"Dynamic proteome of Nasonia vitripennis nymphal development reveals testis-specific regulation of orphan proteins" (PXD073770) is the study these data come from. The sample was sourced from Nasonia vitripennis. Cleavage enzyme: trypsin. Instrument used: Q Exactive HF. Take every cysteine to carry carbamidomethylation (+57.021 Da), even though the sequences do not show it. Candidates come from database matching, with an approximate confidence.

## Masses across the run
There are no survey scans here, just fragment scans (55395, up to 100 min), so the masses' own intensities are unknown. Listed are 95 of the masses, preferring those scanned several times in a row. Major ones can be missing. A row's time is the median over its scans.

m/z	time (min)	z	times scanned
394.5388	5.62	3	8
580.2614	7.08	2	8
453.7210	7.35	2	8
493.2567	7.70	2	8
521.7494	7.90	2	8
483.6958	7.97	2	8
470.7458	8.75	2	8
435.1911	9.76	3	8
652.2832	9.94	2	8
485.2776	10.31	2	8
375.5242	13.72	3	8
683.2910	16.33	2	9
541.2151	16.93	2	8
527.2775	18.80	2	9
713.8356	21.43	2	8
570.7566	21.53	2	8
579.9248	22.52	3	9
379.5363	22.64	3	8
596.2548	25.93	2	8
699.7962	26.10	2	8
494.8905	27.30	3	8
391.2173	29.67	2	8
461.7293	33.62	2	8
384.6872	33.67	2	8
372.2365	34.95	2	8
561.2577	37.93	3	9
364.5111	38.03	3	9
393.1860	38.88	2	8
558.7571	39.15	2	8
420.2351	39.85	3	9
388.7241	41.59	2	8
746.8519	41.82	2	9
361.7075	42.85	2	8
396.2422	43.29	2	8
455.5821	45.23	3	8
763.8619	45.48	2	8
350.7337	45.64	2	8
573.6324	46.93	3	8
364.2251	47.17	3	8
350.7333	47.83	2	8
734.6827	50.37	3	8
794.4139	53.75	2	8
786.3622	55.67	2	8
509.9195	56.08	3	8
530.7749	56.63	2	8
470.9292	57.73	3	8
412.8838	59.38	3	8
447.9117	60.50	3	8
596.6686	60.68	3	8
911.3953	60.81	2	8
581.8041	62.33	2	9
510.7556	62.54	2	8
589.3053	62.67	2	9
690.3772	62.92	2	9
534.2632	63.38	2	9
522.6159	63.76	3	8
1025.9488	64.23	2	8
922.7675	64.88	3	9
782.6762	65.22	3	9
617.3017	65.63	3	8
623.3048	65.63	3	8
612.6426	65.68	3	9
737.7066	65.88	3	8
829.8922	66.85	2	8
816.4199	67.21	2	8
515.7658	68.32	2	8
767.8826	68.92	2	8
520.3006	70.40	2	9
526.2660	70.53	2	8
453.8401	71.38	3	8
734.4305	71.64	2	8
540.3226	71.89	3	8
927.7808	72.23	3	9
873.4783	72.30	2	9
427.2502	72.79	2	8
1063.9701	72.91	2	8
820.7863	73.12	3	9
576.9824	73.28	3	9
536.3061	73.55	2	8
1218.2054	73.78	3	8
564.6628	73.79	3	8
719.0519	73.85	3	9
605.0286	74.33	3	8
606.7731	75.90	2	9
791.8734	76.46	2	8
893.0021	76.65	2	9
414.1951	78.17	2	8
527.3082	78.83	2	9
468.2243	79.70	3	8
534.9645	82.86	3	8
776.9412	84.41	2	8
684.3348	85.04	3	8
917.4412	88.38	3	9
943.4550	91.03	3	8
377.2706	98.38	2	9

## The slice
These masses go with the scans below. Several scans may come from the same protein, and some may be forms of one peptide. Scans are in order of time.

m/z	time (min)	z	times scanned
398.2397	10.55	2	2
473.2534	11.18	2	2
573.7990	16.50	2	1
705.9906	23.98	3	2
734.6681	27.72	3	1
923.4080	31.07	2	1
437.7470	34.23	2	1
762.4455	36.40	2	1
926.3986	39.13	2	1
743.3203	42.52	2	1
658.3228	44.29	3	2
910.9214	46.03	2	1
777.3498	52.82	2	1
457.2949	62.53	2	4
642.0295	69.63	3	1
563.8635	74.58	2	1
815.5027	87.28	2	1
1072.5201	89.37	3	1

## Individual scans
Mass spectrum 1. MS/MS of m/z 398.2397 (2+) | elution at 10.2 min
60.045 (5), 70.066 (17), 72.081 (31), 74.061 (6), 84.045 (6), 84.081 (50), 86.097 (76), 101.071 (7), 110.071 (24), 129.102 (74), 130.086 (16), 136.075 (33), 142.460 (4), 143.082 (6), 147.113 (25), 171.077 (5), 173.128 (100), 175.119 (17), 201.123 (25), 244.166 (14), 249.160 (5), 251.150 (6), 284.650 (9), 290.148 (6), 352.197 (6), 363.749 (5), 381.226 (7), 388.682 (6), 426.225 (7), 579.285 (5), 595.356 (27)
Peak annotations: 70.066: imm. P, 72.081: imm. V, 74.061: a1, 84.081: imm. K-NH3, 86.097: imm. L/I, 110.071: imm. H, 129.102: y1-H2O, 130.086: y1-NH3, 147.113: y1, 173.128: a2, 201.123: b2, 244.166: y2, 352.197: internal-LTH, 381.226: y3, 595.356: y5
Top hit: TVLTHPK - highly likely, 95%
Source protein: Clustered mitochondria protein homolog (A0A7M7GCA3)

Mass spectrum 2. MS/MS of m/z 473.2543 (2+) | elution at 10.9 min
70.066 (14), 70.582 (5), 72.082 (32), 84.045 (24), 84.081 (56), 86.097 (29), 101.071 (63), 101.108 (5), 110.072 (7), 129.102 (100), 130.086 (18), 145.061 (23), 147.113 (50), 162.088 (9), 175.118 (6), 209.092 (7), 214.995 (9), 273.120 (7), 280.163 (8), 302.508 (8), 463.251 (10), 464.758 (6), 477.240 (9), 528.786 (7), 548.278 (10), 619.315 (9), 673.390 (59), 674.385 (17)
Peak annotations: 70.066: imm. P, 84.045: imm. Q-NH3, 84.081: imm. K-NH3, 86.097: imm. L/I, 101.071: imm. Q, 101.108: imm. K, 129.102: y1-H2O, 130.086: y1-NH3, 145.061: b2, 147.113: y1, 273.120: b3, 463.251: y4, 673.390: y6
Top hit: SGQPLTQSK - more likely than not, 75%
Source protein: Moesin/ezrin/radixin homolog 1 (A0A7M7G4M0), if the peptide is right

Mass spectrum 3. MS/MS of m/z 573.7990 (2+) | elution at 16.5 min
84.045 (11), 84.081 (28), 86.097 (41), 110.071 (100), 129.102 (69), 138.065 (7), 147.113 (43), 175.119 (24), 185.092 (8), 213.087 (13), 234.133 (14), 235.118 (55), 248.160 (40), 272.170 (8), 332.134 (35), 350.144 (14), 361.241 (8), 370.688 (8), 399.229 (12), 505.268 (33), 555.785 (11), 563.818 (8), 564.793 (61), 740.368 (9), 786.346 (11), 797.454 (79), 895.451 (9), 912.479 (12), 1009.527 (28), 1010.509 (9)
Peak annotations: 84.081: imm. K-NH3, 86.097: imm. L/I, 110.071: imm. H, 129.102: y1-H2O, 147.113: y1, 185.092: internal-PD-CO, 213.087: internal-PD, 235.118: b2, 248.160: y2, 332.134: b3-H2O, 350.144: b3, 361.241: y3, 399.229: y8^2, 505.268: y10^2, 564.793: precursor-H2O^2, 786.346: b8, 797.454: y8, 895.451: y9-NH3, 912.479: y9, 1009.527: y10
Top hit: HPDPNGPALTK - almost certain, 99%
Source protein: Clustered mitochondria protein homolog (A0A7M7GCA3)

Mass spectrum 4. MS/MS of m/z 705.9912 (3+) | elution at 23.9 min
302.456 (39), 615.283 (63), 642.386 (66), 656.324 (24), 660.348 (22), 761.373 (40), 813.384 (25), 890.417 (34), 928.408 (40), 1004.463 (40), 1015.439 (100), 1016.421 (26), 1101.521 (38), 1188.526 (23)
Peak annotations: 615.283: b5, 761.373: y6, 813.384: b7, 890.417: y7, 928.408: b8, 1004.463: y8, 1015.439: b9, 1101.521: y9, 1188.526: y10
Top hit: NRQDTPTDSPNETENEIR - highly likely, 90%
Source protein: Uncharacterized protein (A0A7M7QRI1)

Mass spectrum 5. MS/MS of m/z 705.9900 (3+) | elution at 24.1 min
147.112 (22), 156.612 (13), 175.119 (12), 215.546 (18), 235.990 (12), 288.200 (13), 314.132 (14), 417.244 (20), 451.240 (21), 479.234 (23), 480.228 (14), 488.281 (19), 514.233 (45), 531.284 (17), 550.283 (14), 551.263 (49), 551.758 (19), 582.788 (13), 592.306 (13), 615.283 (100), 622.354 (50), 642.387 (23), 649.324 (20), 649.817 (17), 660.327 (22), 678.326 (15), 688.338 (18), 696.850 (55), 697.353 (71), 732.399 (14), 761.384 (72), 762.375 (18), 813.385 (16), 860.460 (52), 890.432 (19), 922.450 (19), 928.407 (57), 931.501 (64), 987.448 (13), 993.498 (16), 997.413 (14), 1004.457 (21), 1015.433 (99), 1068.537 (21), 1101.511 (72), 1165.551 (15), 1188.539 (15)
The same precursor as scan 4 and at about the same time. Shared peaks include that scan's b7, b8, b9, y6, y7, y8, y9 and y10.
Peak annotations: 175.119: y1, 288.200: y2, 314.132: internal-DTP, 417.244: y3, 514.233: b4, 531.284: y4, 551.263: y9^2, 615.283: b5, 660.327: y5, 761.384: y6, 813.385: b7, 890.432: y7, 928.407: b8, 987.448: y8-NH3, 997.413: b9-H2O, 1004.457: y8, 1015.433: b9, 1101.511: y9, 1188.539: y10
Top hit: NRQDTPTDSPNETENEIR - almost certain, 99%
Source protein: Uncharacterized protein (A0A7M7QRI1)
Probable second peptide in the scan: LNNHAQMIANGVK (2+), giving 147.112: y1, 479.234: b4, 488.281: y5, 678.326: b6, 732.399: y7, 860.460: y8, 922.450: b8, 931.501: y9

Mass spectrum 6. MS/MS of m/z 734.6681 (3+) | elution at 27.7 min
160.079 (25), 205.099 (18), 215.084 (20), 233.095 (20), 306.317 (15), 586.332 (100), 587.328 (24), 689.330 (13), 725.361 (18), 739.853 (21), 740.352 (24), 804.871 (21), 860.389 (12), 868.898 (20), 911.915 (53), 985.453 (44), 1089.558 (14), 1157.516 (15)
Peak annotations: 205.099: a2, 215.084: b2-H2O, 233.095: b2, 586.332: y5, 689.330: y12^2, 739.853: y13^2, 740.352: y13^2 M+1, 911.915: y16^2, 985.453: y17^2, 1089.558: y10
Top hit: MTFSQETCQSSNSKPQVSR - highly likely, 90%
Source protein: Uncharacterized protein (A0A7M7QRI1)

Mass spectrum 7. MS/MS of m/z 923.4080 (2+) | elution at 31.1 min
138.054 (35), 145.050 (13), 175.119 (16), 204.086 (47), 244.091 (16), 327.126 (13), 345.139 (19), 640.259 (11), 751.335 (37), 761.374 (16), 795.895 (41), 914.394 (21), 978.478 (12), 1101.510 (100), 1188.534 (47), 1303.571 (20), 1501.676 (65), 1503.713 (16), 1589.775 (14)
Against scan 5, the neutral mass is about 270.15 Da lighter. The peaks in common include that scan's y1, y6, y9 and y10. Moved by the same mass: scan 5's b4 to 244.091 (b2 here), b5 to 345.139 (b3 here).
Peak annotations: 175.119: y1, 244.091: b2, 327.126: b3-H2O, 345.139: b3, 640.259: b6-H2O, 751.335: y13^2, 761.374: y6, 914.394: precursor-H2O^2, 1101.510: y9, 1188.534: y10, 1303.571: y11, 1501.676: y13
Top hit: QDTPTDSPNETENEIR - highly likely, 90%
Source protein: Uncharacterized protein (A0A7M7QRI1)

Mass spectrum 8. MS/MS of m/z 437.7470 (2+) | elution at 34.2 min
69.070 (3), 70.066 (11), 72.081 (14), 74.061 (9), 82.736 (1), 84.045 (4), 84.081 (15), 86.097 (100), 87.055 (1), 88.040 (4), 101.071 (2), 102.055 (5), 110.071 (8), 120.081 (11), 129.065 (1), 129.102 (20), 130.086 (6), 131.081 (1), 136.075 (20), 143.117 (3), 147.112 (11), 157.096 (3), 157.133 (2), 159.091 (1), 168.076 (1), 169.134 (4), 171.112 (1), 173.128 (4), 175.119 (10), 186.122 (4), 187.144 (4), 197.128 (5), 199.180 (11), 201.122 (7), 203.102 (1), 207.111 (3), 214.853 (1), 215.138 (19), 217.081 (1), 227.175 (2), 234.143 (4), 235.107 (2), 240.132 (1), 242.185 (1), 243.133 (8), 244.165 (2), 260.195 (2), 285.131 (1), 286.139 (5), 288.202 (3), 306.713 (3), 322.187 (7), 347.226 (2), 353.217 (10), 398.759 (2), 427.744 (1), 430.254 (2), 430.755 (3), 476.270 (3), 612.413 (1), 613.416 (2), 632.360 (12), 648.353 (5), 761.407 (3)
Peak annotations: 72.081: imm. V, 84.045: imm. E-H2O, 84.081: imm. K-NH3, 86.097: imm. L/I, 102.055: imm. E, 129.102: y1-H2O, 130.086: y1-NH3, 147.112: y1, 157.096: internal-GV, 173.128: internal-LS-CO, 201.122: internal-LS, 215.138: a2, 234.143: y2, 243.133: b2, 286.139: internal-EGV, 347.226: y3, 476.270: y4, 632.360: y6, 761.407: y7
Top hit: LEGVELSK - almost certain, 99%
Source protein: Clustered mitochondria protein homolog (A0A7M7GCA3)

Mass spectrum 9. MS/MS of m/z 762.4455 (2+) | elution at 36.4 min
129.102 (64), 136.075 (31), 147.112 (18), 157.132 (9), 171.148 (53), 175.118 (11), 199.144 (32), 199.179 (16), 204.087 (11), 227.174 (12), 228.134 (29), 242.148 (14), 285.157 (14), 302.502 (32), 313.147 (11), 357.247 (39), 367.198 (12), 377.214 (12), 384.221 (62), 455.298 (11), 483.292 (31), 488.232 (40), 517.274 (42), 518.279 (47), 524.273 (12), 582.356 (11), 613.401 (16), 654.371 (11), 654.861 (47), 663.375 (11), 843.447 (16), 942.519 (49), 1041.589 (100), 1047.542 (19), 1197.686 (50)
Peak annotations: 129.102: y1-H2O, 147.112: y1, 171.148: a2, 199.144: b2, 228.134: internal-VQ, 285.157: internal-VQG, 357.247: y3, 367.198: b4-NH3, 384.221: b4, 455.298: a5, 483.292: b5, 582.356: b6, 613.401: y6, 654.371: y13-H2O^2, 654.861: y13-NH3^2, 663.375: y13^2, 843.447: y8, 942.519: y9, 1041.589: y10, 1197.686: y12
Top hit: VVQGVVVDDAGKPLK - almost certain, 99%
Source protein: Moesin/ezrin/radixin homolog 1 (A0A7M7G4M0)

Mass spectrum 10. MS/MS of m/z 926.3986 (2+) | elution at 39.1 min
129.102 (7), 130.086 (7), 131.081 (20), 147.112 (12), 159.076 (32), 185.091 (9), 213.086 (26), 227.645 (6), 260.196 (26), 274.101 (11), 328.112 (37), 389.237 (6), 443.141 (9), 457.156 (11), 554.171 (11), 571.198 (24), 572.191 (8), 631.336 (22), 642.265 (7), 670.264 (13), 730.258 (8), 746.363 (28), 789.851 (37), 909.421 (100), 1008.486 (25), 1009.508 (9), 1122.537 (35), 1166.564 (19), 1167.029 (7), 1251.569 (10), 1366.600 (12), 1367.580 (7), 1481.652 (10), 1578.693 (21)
Peak annotations: 129.102: y1-H2O, 130.086: y1-NH3, 131.081: a2, 147.112: y1, 159.076: b2, 185.091: internal-DP-CO, 213.086: internal-DP, 260.196: y2, 274.101: b3, 328.112: internal-DPD, 389.237: y3, 443.141: internal-DPDD, 457.156: internal-PDDE, 571.198: internal-PDDEN, 631.336: y5, 670.264: internal-PDDENV, 730.258: b7, 746.363: y6, 789.851: y13^2, 909.421: y7, 1008.486: y8, 1122.537: y9, 1251.569: y10, 1366.600: y11, 1481.652: y12, 1578.693: y13
Top hit: SADPDDENVYDNQEIK - almost certain, 99%
Source protein: Uncharacterized protein (A0A7M7QRI1)

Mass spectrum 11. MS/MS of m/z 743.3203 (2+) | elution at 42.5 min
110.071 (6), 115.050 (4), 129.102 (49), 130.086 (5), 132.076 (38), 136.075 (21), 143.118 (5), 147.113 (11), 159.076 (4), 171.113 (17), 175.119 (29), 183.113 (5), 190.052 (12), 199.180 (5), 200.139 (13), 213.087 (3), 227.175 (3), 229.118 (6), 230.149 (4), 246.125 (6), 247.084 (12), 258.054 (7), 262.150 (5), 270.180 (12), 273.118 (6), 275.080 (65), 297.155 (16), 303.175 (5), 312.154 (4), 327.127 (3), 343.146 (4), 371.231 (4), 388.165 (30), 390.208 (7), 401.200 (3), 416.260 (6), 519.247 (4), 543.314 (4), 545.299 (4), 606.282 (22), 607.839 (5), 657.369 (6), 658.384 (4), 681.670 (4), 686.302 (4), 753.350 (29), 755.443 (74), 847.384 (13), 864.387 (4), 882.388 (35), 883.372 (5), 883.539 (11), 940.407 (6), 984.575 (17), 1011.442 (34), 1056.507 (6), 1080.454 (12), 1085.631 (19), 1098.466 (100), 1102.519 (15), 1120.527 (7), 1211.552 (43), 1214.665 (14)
Peak annotations: 175.119: y1, 247.084: a2, 258.054: b2-NH3, 262.150: y2, 275.080: b2, 388.165: b3, 390.208: y3, 519.247: y4, 606.282: y5, 686.302: y11^2, 753.350: y6, 864.387: y7-H2O, 882.388: y7, 1011.442: y8, 1080.454: y9-H2O, 1098.466: y9, 1211.552: y10
Top hit: NCLSEEFSEQSR - almost certain, 99%
Source protein: Uncharacterized protein (A0A7M7QRI1)
Probable second peptide in the scan: GLVETTKPLEIQR (2+), giving 171.113: b2, 270.180: b3, 303.175: y2, 416.260: y3, 545.299: y4, 658.384: y5, 755.443: y6, 883.539: y7, 984.575: y8, 1085.631: y9, 1214.665: y10

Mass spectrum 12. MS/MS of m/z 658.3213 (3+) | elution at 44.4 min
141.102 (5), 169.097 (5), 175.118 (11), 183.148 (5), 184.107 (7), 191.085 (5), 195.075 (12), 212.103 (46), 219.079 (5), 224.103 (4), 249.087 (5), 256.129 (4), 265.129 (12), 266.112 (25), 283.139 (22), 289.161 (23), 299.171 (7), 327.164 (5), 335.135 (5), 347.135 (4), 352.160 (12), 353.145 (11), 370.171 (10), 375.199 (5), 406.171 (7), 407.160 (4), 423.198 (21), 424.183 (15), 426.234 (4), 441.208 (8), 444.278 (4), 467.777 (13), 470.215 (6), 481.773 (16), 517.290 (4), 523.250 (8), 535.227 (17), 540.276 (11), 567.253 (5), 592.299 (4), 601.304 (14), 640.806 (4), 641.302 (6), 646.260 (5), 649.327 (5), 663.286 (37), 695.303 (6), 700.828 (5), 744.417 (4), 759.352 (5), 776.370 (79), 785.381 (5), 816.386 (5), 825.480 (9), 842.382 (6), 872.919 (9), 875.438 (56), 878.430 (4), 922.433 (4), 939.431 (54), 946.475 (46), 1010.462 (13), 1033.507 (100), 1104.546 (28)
Peak annotations: nothing assigned
Top hit: unidentified

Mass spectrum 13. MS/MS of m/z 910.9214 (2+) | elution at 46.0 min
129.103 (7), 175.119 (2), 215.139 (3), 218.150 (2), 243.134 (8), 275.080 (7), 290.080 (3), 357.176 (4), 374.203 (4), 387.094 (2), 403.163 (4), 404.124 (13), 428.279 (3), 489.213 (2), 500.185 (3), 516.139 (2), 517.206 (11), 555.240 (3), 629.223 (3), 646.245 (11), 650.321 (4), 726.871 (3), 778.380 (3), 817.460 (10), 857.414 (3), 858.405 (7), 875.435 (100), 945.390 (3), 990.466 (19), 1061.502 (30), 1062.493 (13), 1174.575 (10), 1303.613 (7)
Peak annotations: 129.103: y1-H2O, 215.139: a2, 218.150: y2, 243.134: b2, 275.080: internal-NC, 290.080: internal-CE, 357.176: b3, 403.163: internal-CEI, 404.124: internal-ENC, 489.213: a4, 500.185: b4-NH3, 517.206: b4, 629.223: b5-NH3, 646.245: b5, 650.321: y6, 778.380: y8, 858.405: y9-NH3, 875.435: y9, 945.390: b8, 990.466: y10, 1061.502: y11, 1174.575: y12, 1303.613: y13
Top hit: LENCEIADPGANNGFAK at M+1 - almost certain, 99%
Source protein: Uncharacterized protein (A0A7M7QRI1)

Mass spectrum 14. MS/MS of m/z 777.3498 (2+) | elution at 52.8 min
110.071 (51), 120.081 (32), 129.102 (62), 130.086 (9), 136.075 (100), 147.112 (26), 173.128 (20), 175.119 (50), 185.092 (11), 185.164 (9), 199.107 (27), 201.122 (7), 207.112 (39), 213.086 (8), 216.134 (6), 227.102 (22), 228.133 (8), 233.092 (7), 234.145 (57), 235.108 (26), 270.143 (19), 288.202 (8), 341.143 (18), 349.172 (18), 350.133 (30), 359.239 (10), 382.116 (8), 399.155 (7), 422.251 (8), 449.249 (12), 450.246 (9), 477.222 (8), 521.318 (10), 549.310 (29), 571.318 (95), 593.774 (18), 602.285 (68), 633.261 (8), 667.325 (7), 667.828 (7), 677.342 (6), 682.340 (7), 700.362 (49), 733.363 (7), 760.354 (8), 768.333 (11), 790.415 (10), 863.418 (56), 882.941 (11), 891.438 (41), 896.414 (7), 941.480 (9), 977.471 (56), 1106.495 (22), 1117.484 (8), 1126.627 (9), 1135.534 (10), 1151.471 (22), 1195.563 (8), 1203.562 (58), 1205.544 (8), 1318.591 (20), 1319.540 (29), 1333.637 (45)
Peak annotations: 136.075: imm. Y, 175.119: y1, 185.092: internal-DP-CO, 199.107: internal-PE-CO, 207.112: a2, 213.086: internal-DP, 227.102: internal-PE, 235.108: b2, 288.202: y2, 341.143: internal-PEN, 350.133: b3, 359.239: y3, 571.318: y5, 593.774: y10-NH3^2, 602.285: y10^2, 700.362: y6, 768.333: precursor-NH3^2, 863.418: y7, 977.471: y8, 1203.562: y10, 1318.591: y11
Top hit: YADPENYEPDALR at M+1 - almost certain, 99%
Source protein: Uncharacterized protein (A0A7M7QRI1)

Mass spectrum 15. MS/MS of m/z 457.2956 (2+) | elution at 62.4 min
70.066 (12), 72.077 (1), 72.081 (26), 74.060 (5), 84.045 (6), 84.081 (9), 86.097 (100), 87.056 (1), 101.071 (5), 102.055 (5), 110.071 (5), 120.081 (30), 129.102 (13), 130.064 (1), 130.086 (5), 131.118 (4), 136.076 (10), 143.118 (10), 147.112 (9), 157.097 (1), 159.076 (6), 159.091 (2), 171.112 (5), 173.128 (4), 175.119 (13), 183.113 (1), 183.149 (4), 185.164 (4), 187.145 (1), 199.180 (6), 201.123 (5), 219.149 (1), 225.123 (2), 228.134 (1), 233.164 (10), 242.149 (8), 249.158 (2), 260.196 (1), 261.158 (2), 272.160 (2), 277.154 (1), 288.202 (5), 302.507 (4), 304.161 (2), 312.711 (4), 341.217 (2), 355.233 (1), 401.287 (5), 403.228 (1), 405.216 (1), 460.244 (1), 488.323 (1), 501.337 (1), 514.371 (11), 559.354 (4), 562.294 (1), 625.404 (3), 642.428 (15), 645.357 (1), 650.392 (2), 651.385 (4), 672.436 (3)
Peak annotations: 74.060: a1, 84.045: imm. Q-NH3, 86.097: imm. L/I, 101.071: imm. Q, 159.076: b2, 175.119: y1, 272.160: b3, 288.202: y2, 355.233: internal-IQI, 401.287: y3, 514.371: y4, 625.404: y5-NH3, 642.428: y5
Top hit: TGIQILLR - almost certain, 99%
Source protein: Clustered mitochondria protein homolog (A0A7M7GCA3)

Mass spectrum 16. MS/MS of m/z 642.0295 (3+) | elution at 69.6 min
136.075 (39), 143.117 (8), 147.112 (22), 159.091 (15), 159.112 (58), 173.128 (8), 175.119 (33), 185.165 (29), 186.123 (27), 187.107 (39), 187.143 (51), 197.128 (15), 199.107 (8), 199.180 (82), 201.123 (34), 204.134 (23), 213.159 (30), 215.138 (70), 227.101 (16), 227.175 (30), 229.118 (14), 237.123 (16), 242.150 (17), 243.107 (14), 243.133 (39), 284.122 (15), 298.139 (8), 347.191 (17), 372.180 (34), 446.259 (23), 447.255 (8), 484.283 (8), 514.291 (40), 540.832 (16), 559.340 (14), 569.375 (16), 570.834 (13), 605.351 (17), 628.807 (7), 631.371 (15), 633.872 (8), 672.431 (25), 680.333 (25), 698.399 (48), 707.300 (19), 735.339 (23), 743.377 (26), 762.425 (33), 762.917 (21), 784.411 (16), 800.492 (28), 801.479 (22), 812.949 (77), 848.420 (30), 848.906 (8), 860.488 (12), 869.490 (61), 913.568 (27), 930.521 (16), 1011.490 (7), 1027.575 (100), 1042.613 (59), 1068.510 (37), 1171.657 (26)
Peak annotations: 147.112: y1, 186.123: y2-H2O, 187.107: y2-NH3, 199.180: a2, 204.134: y2, 227.175: b2, 242.150: internal-GLA, 284.122: internal-PEG, 447.255: y4, 514.291: y10^2, 570.834: y11^2, 631.371: y6, 784.411: b7, 801.479: y8, 930.521: y9, 1027.575: y10
Top hit: LLNQDSLLPEGLAIKDGK - almost certain, 99%
Source protein: Moesin/ezrin/radixin homolog 1 (A0A7M7G4M0)
Probable second peptide in the scan: IEELQLIVAEK (2+), giving 243.133: b2, 347.191: y3, 446.259: y4, 559.340: y5, 672.431: y6, 913.568: y8, 1042.613: y9, 1171.657: y10

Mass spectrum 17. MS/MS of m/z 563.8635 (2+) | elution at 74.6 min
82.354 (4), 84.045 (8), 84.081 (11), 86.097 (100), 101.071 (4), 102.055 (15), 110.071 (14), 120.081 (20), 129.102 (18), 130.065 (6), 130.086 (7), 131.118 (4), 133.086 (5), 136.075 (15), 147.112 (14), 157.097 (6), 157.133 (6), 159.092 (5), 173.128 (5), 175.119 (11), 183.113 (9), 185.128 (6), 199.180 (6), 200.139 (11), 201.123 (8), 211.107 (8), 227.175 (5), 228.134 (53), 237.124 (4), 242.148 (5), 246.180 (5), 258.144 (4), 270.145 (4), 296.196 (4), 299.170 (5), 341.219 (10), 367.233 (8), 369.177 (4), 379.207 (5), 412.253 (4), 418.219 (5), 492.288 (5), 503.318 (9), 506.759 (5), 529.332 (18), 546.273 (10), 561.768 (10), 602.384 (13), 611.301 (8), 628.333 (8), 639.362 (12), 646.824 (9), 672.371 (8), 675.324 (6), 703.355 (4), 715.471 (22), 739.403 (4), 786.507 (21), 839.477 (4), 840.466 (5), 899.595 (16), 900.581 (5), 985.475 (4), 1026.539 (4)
Peak annotations: 84.081: imm. K-NH3, 86.097: imm. L/I, 129.102: y1-H2O, 130.086: y1-NH3, 147.112: y1, 157.133: internal-LA-CO, 173.128: internal-VT-CO, 183.113: internal-VT-H2O, 185.128: internal-LA, 200.139: a2, 201.123: internal-VT, 211.107: b2-NH3, 228.134: b2, 246.180: y2, 258.144: internal-VTG, 299.170: internal-NLA, 341.219: b3, 412.253: b4, 503.318: y5, 602.384: y6, 715.471: y7, 786.507: y8, 899.595: y9
Top hit: LNLALVTGVVK - almost certain, 99%
Source protein: Uncharacterized protein (A0A7M7QRI1)
Probable second peptide in the scan: VGETVFIFGR (2+), giving 157.097: b2, 175.119: y1, 379.207: y3, 492.288: y4, 639.362: y5, 839.477: y7

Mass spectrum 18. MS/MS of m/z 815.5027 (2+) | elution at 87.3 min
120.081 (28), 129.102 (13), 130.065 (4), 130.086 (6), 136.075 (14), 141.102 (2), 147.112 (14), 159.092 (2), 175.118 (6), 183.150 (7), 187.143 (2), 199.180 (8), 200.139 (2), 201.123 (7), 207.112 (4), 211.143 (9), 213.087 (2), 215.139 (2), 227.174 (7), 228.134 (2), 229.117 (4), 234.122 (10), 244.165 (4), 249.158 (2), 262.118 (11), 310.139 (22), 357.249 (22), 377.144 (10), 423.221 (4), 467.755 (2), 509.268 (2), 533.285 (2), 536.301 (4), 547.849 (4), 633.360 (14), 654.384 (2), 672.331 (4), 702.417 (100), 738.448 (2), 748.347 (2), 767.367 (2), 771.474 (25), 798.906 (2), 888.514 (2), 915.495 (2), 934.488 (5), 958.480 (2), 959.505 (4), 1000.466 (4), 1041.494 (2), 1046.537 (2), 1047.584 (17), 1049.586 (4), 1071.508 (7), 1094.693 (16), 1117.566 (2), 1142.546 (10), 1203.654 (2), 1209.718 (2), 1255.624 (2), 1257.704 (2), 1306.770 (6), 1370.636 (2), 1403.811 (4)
Peak annotations: 120.081: imm. F, 129.102: y1-H2O, 130.086: y1-NH3, 147.112: y1, 183.150: internal-LP-CO, 199.180: a2, 211.143: internal-LP, 213.087: internal-PD, 227.174: b2, 310.139: internal-PPD, 357.249: y3, 423.221: internal-LPPD, 536.301: b5, 547.849: y10^2, 633.360: b6, 702.417: y13^2, 771.474: y7, 1094.693: y10, 1209.718: y11, 1306.770: y12, 1403.811: y13
Top hit: ILPPDPLIPGFLPIK - almost certain, 99%
Source protein: Uncharacterized protein (A0A7M7QRI1)
Probable second peptide in the scan: NFDIAANVDYFTNK (2+), giving 262.118: b2, 377.144: b3, 509.268: y4, 672.331: y5, 1000.466: y8, 1071.508: y9, 1142.546: y10, 1255.624: y11

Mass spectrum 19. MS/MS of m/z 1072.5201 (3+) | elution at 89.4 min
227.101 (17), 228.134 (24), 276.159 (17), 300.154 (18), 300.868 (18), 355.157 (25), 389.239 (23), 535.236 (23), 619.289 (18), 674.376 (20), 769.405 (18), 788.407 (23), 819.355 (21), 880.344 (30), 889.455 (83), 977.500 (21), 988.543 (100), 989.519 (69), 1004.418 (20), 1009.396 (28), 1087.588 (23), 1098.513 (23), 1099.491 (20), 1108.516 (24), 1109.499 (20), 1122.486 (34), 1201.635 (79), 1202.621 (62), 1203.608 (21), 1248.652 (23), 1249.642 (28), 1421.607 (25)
Peak annotations: 228.134: internal-LN, 276.159: y2, 389.239: y3, 674.376: y6, 788.407: y7, 819.355: b8, 889.455: y8, 988.543: y9, 989.519: y18-H2O^2, 1087.588: y10, 1201.635: y11
Top hit: SVDPADAYNGVECSSLSFLNVVTNGDILEK at M+2 - more likely than not, 80%; else SVDPADAYN(deam)GVECSSLSFLNVVTNGDILEK at M+1 - less likely, 10%
Either deamidation, or the instrument picked a heavier isotope.
Source protein: Clustered mitochondria protein homolog (A0A7M7GCA3)

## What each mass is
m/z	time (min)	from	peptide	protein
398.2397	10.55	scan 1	TVLTHPK	Clustered mitochondria protein homolog (A0A7M7GCA3)
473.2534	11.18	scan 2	SGQPLTQSK (uncertain)	Moesin/ezrin/radixin homolog 1 (A0A7M7G4M0), if the peptide is right
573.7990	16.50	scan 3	HPDPNGPALTK	Clustered mitochondria protein homolog (A0A7M7GCA3)
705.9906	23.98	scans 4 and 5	NRQDTPTDSPNETENEIR	Uncharacterized protein (A0A7M7QRI1)
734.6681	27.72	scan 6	MTFSQETCQSSNSKPQVSR	Uncharacterized protein (A0A7M7QRI1)
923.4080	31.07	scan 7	QDTPTDSPNETENEIR	Uncharacterized protein (A0A7M7QRI1)
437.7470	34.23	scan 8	LEGVELSK	Clustered mitochondria protein homolog (A0A7M7GCA3)
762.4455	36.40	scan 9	VVQGVVVDDAGKPLK	Moesin/ezrin/radixin homolog 1 (A0A7M7G4M0)
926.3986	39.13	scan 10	SADPDDENVYDNQEIK	Uncharacterized protein (A0A7M7QRI1)
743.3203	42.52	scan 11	NCLSEEFSEQSR	Uncharacterized protein (A0A7M7QRI1)
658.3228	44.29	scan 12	no label	-
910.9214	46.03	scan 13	LENCEIADPGANNGFAK at M+1	Uncharacterized protein (A0A7M7QRI1)
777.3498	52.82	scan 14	YADPENYEPDALR at M+1	Uncharacterized protein (A0A7M7QRI1)
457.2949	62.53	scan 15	TGIQILLR	Clustered mitochondria protein homolog (A0A7M7GCA3)
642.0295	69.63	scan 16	LLNQDSLLPEGLAIKDGK	Moesin/ezrin/radixin homolog 1 (A0A7M7G4M0)
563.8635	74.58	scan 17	LNLALVTGVVK	Uncharacterized protein (A0A7M7QRI1)
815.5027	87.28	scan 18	ILPPDPLIPGFLPIK	Uncharacterized protein (A0A7M7QRI1)
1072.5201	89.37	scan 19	SVDPADAYNGVECSSLSFLNVVTNGDILEK at M+2 (uncertain)	Clustered mitochondria protein homolog (A0A7M7GCA3)

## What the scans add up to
- Scans 1, 3, 8, 15 and 19: 5 peptides of Clustered mitochondria protein homolog (A0A7M7GCA3). These scans cover residues 201-230, 566-572, 635-642, 809-819 and 1019-1026 of its 1373 residues.
- Scans 4, 5, 6, 7, 10, 11, 13, 14, 17 and 18: 9 peptides of Uncharacterized protein (A0A7M7QRI1). These scans cover residues 11-28, 257-273, 630-645, 664-675, 1006-1016, 1374-1386, 1534-1548 and 2265-2283 of its 2586 residues.
- Scans 9 and 16: 2 peptides of Moesin/ezrin/radixin homolog 1 (A0A7M7G4M0). These scans cover residues 1154-1171 and 1542-1556 of its 1969 residues. Scan 2 may belong here too.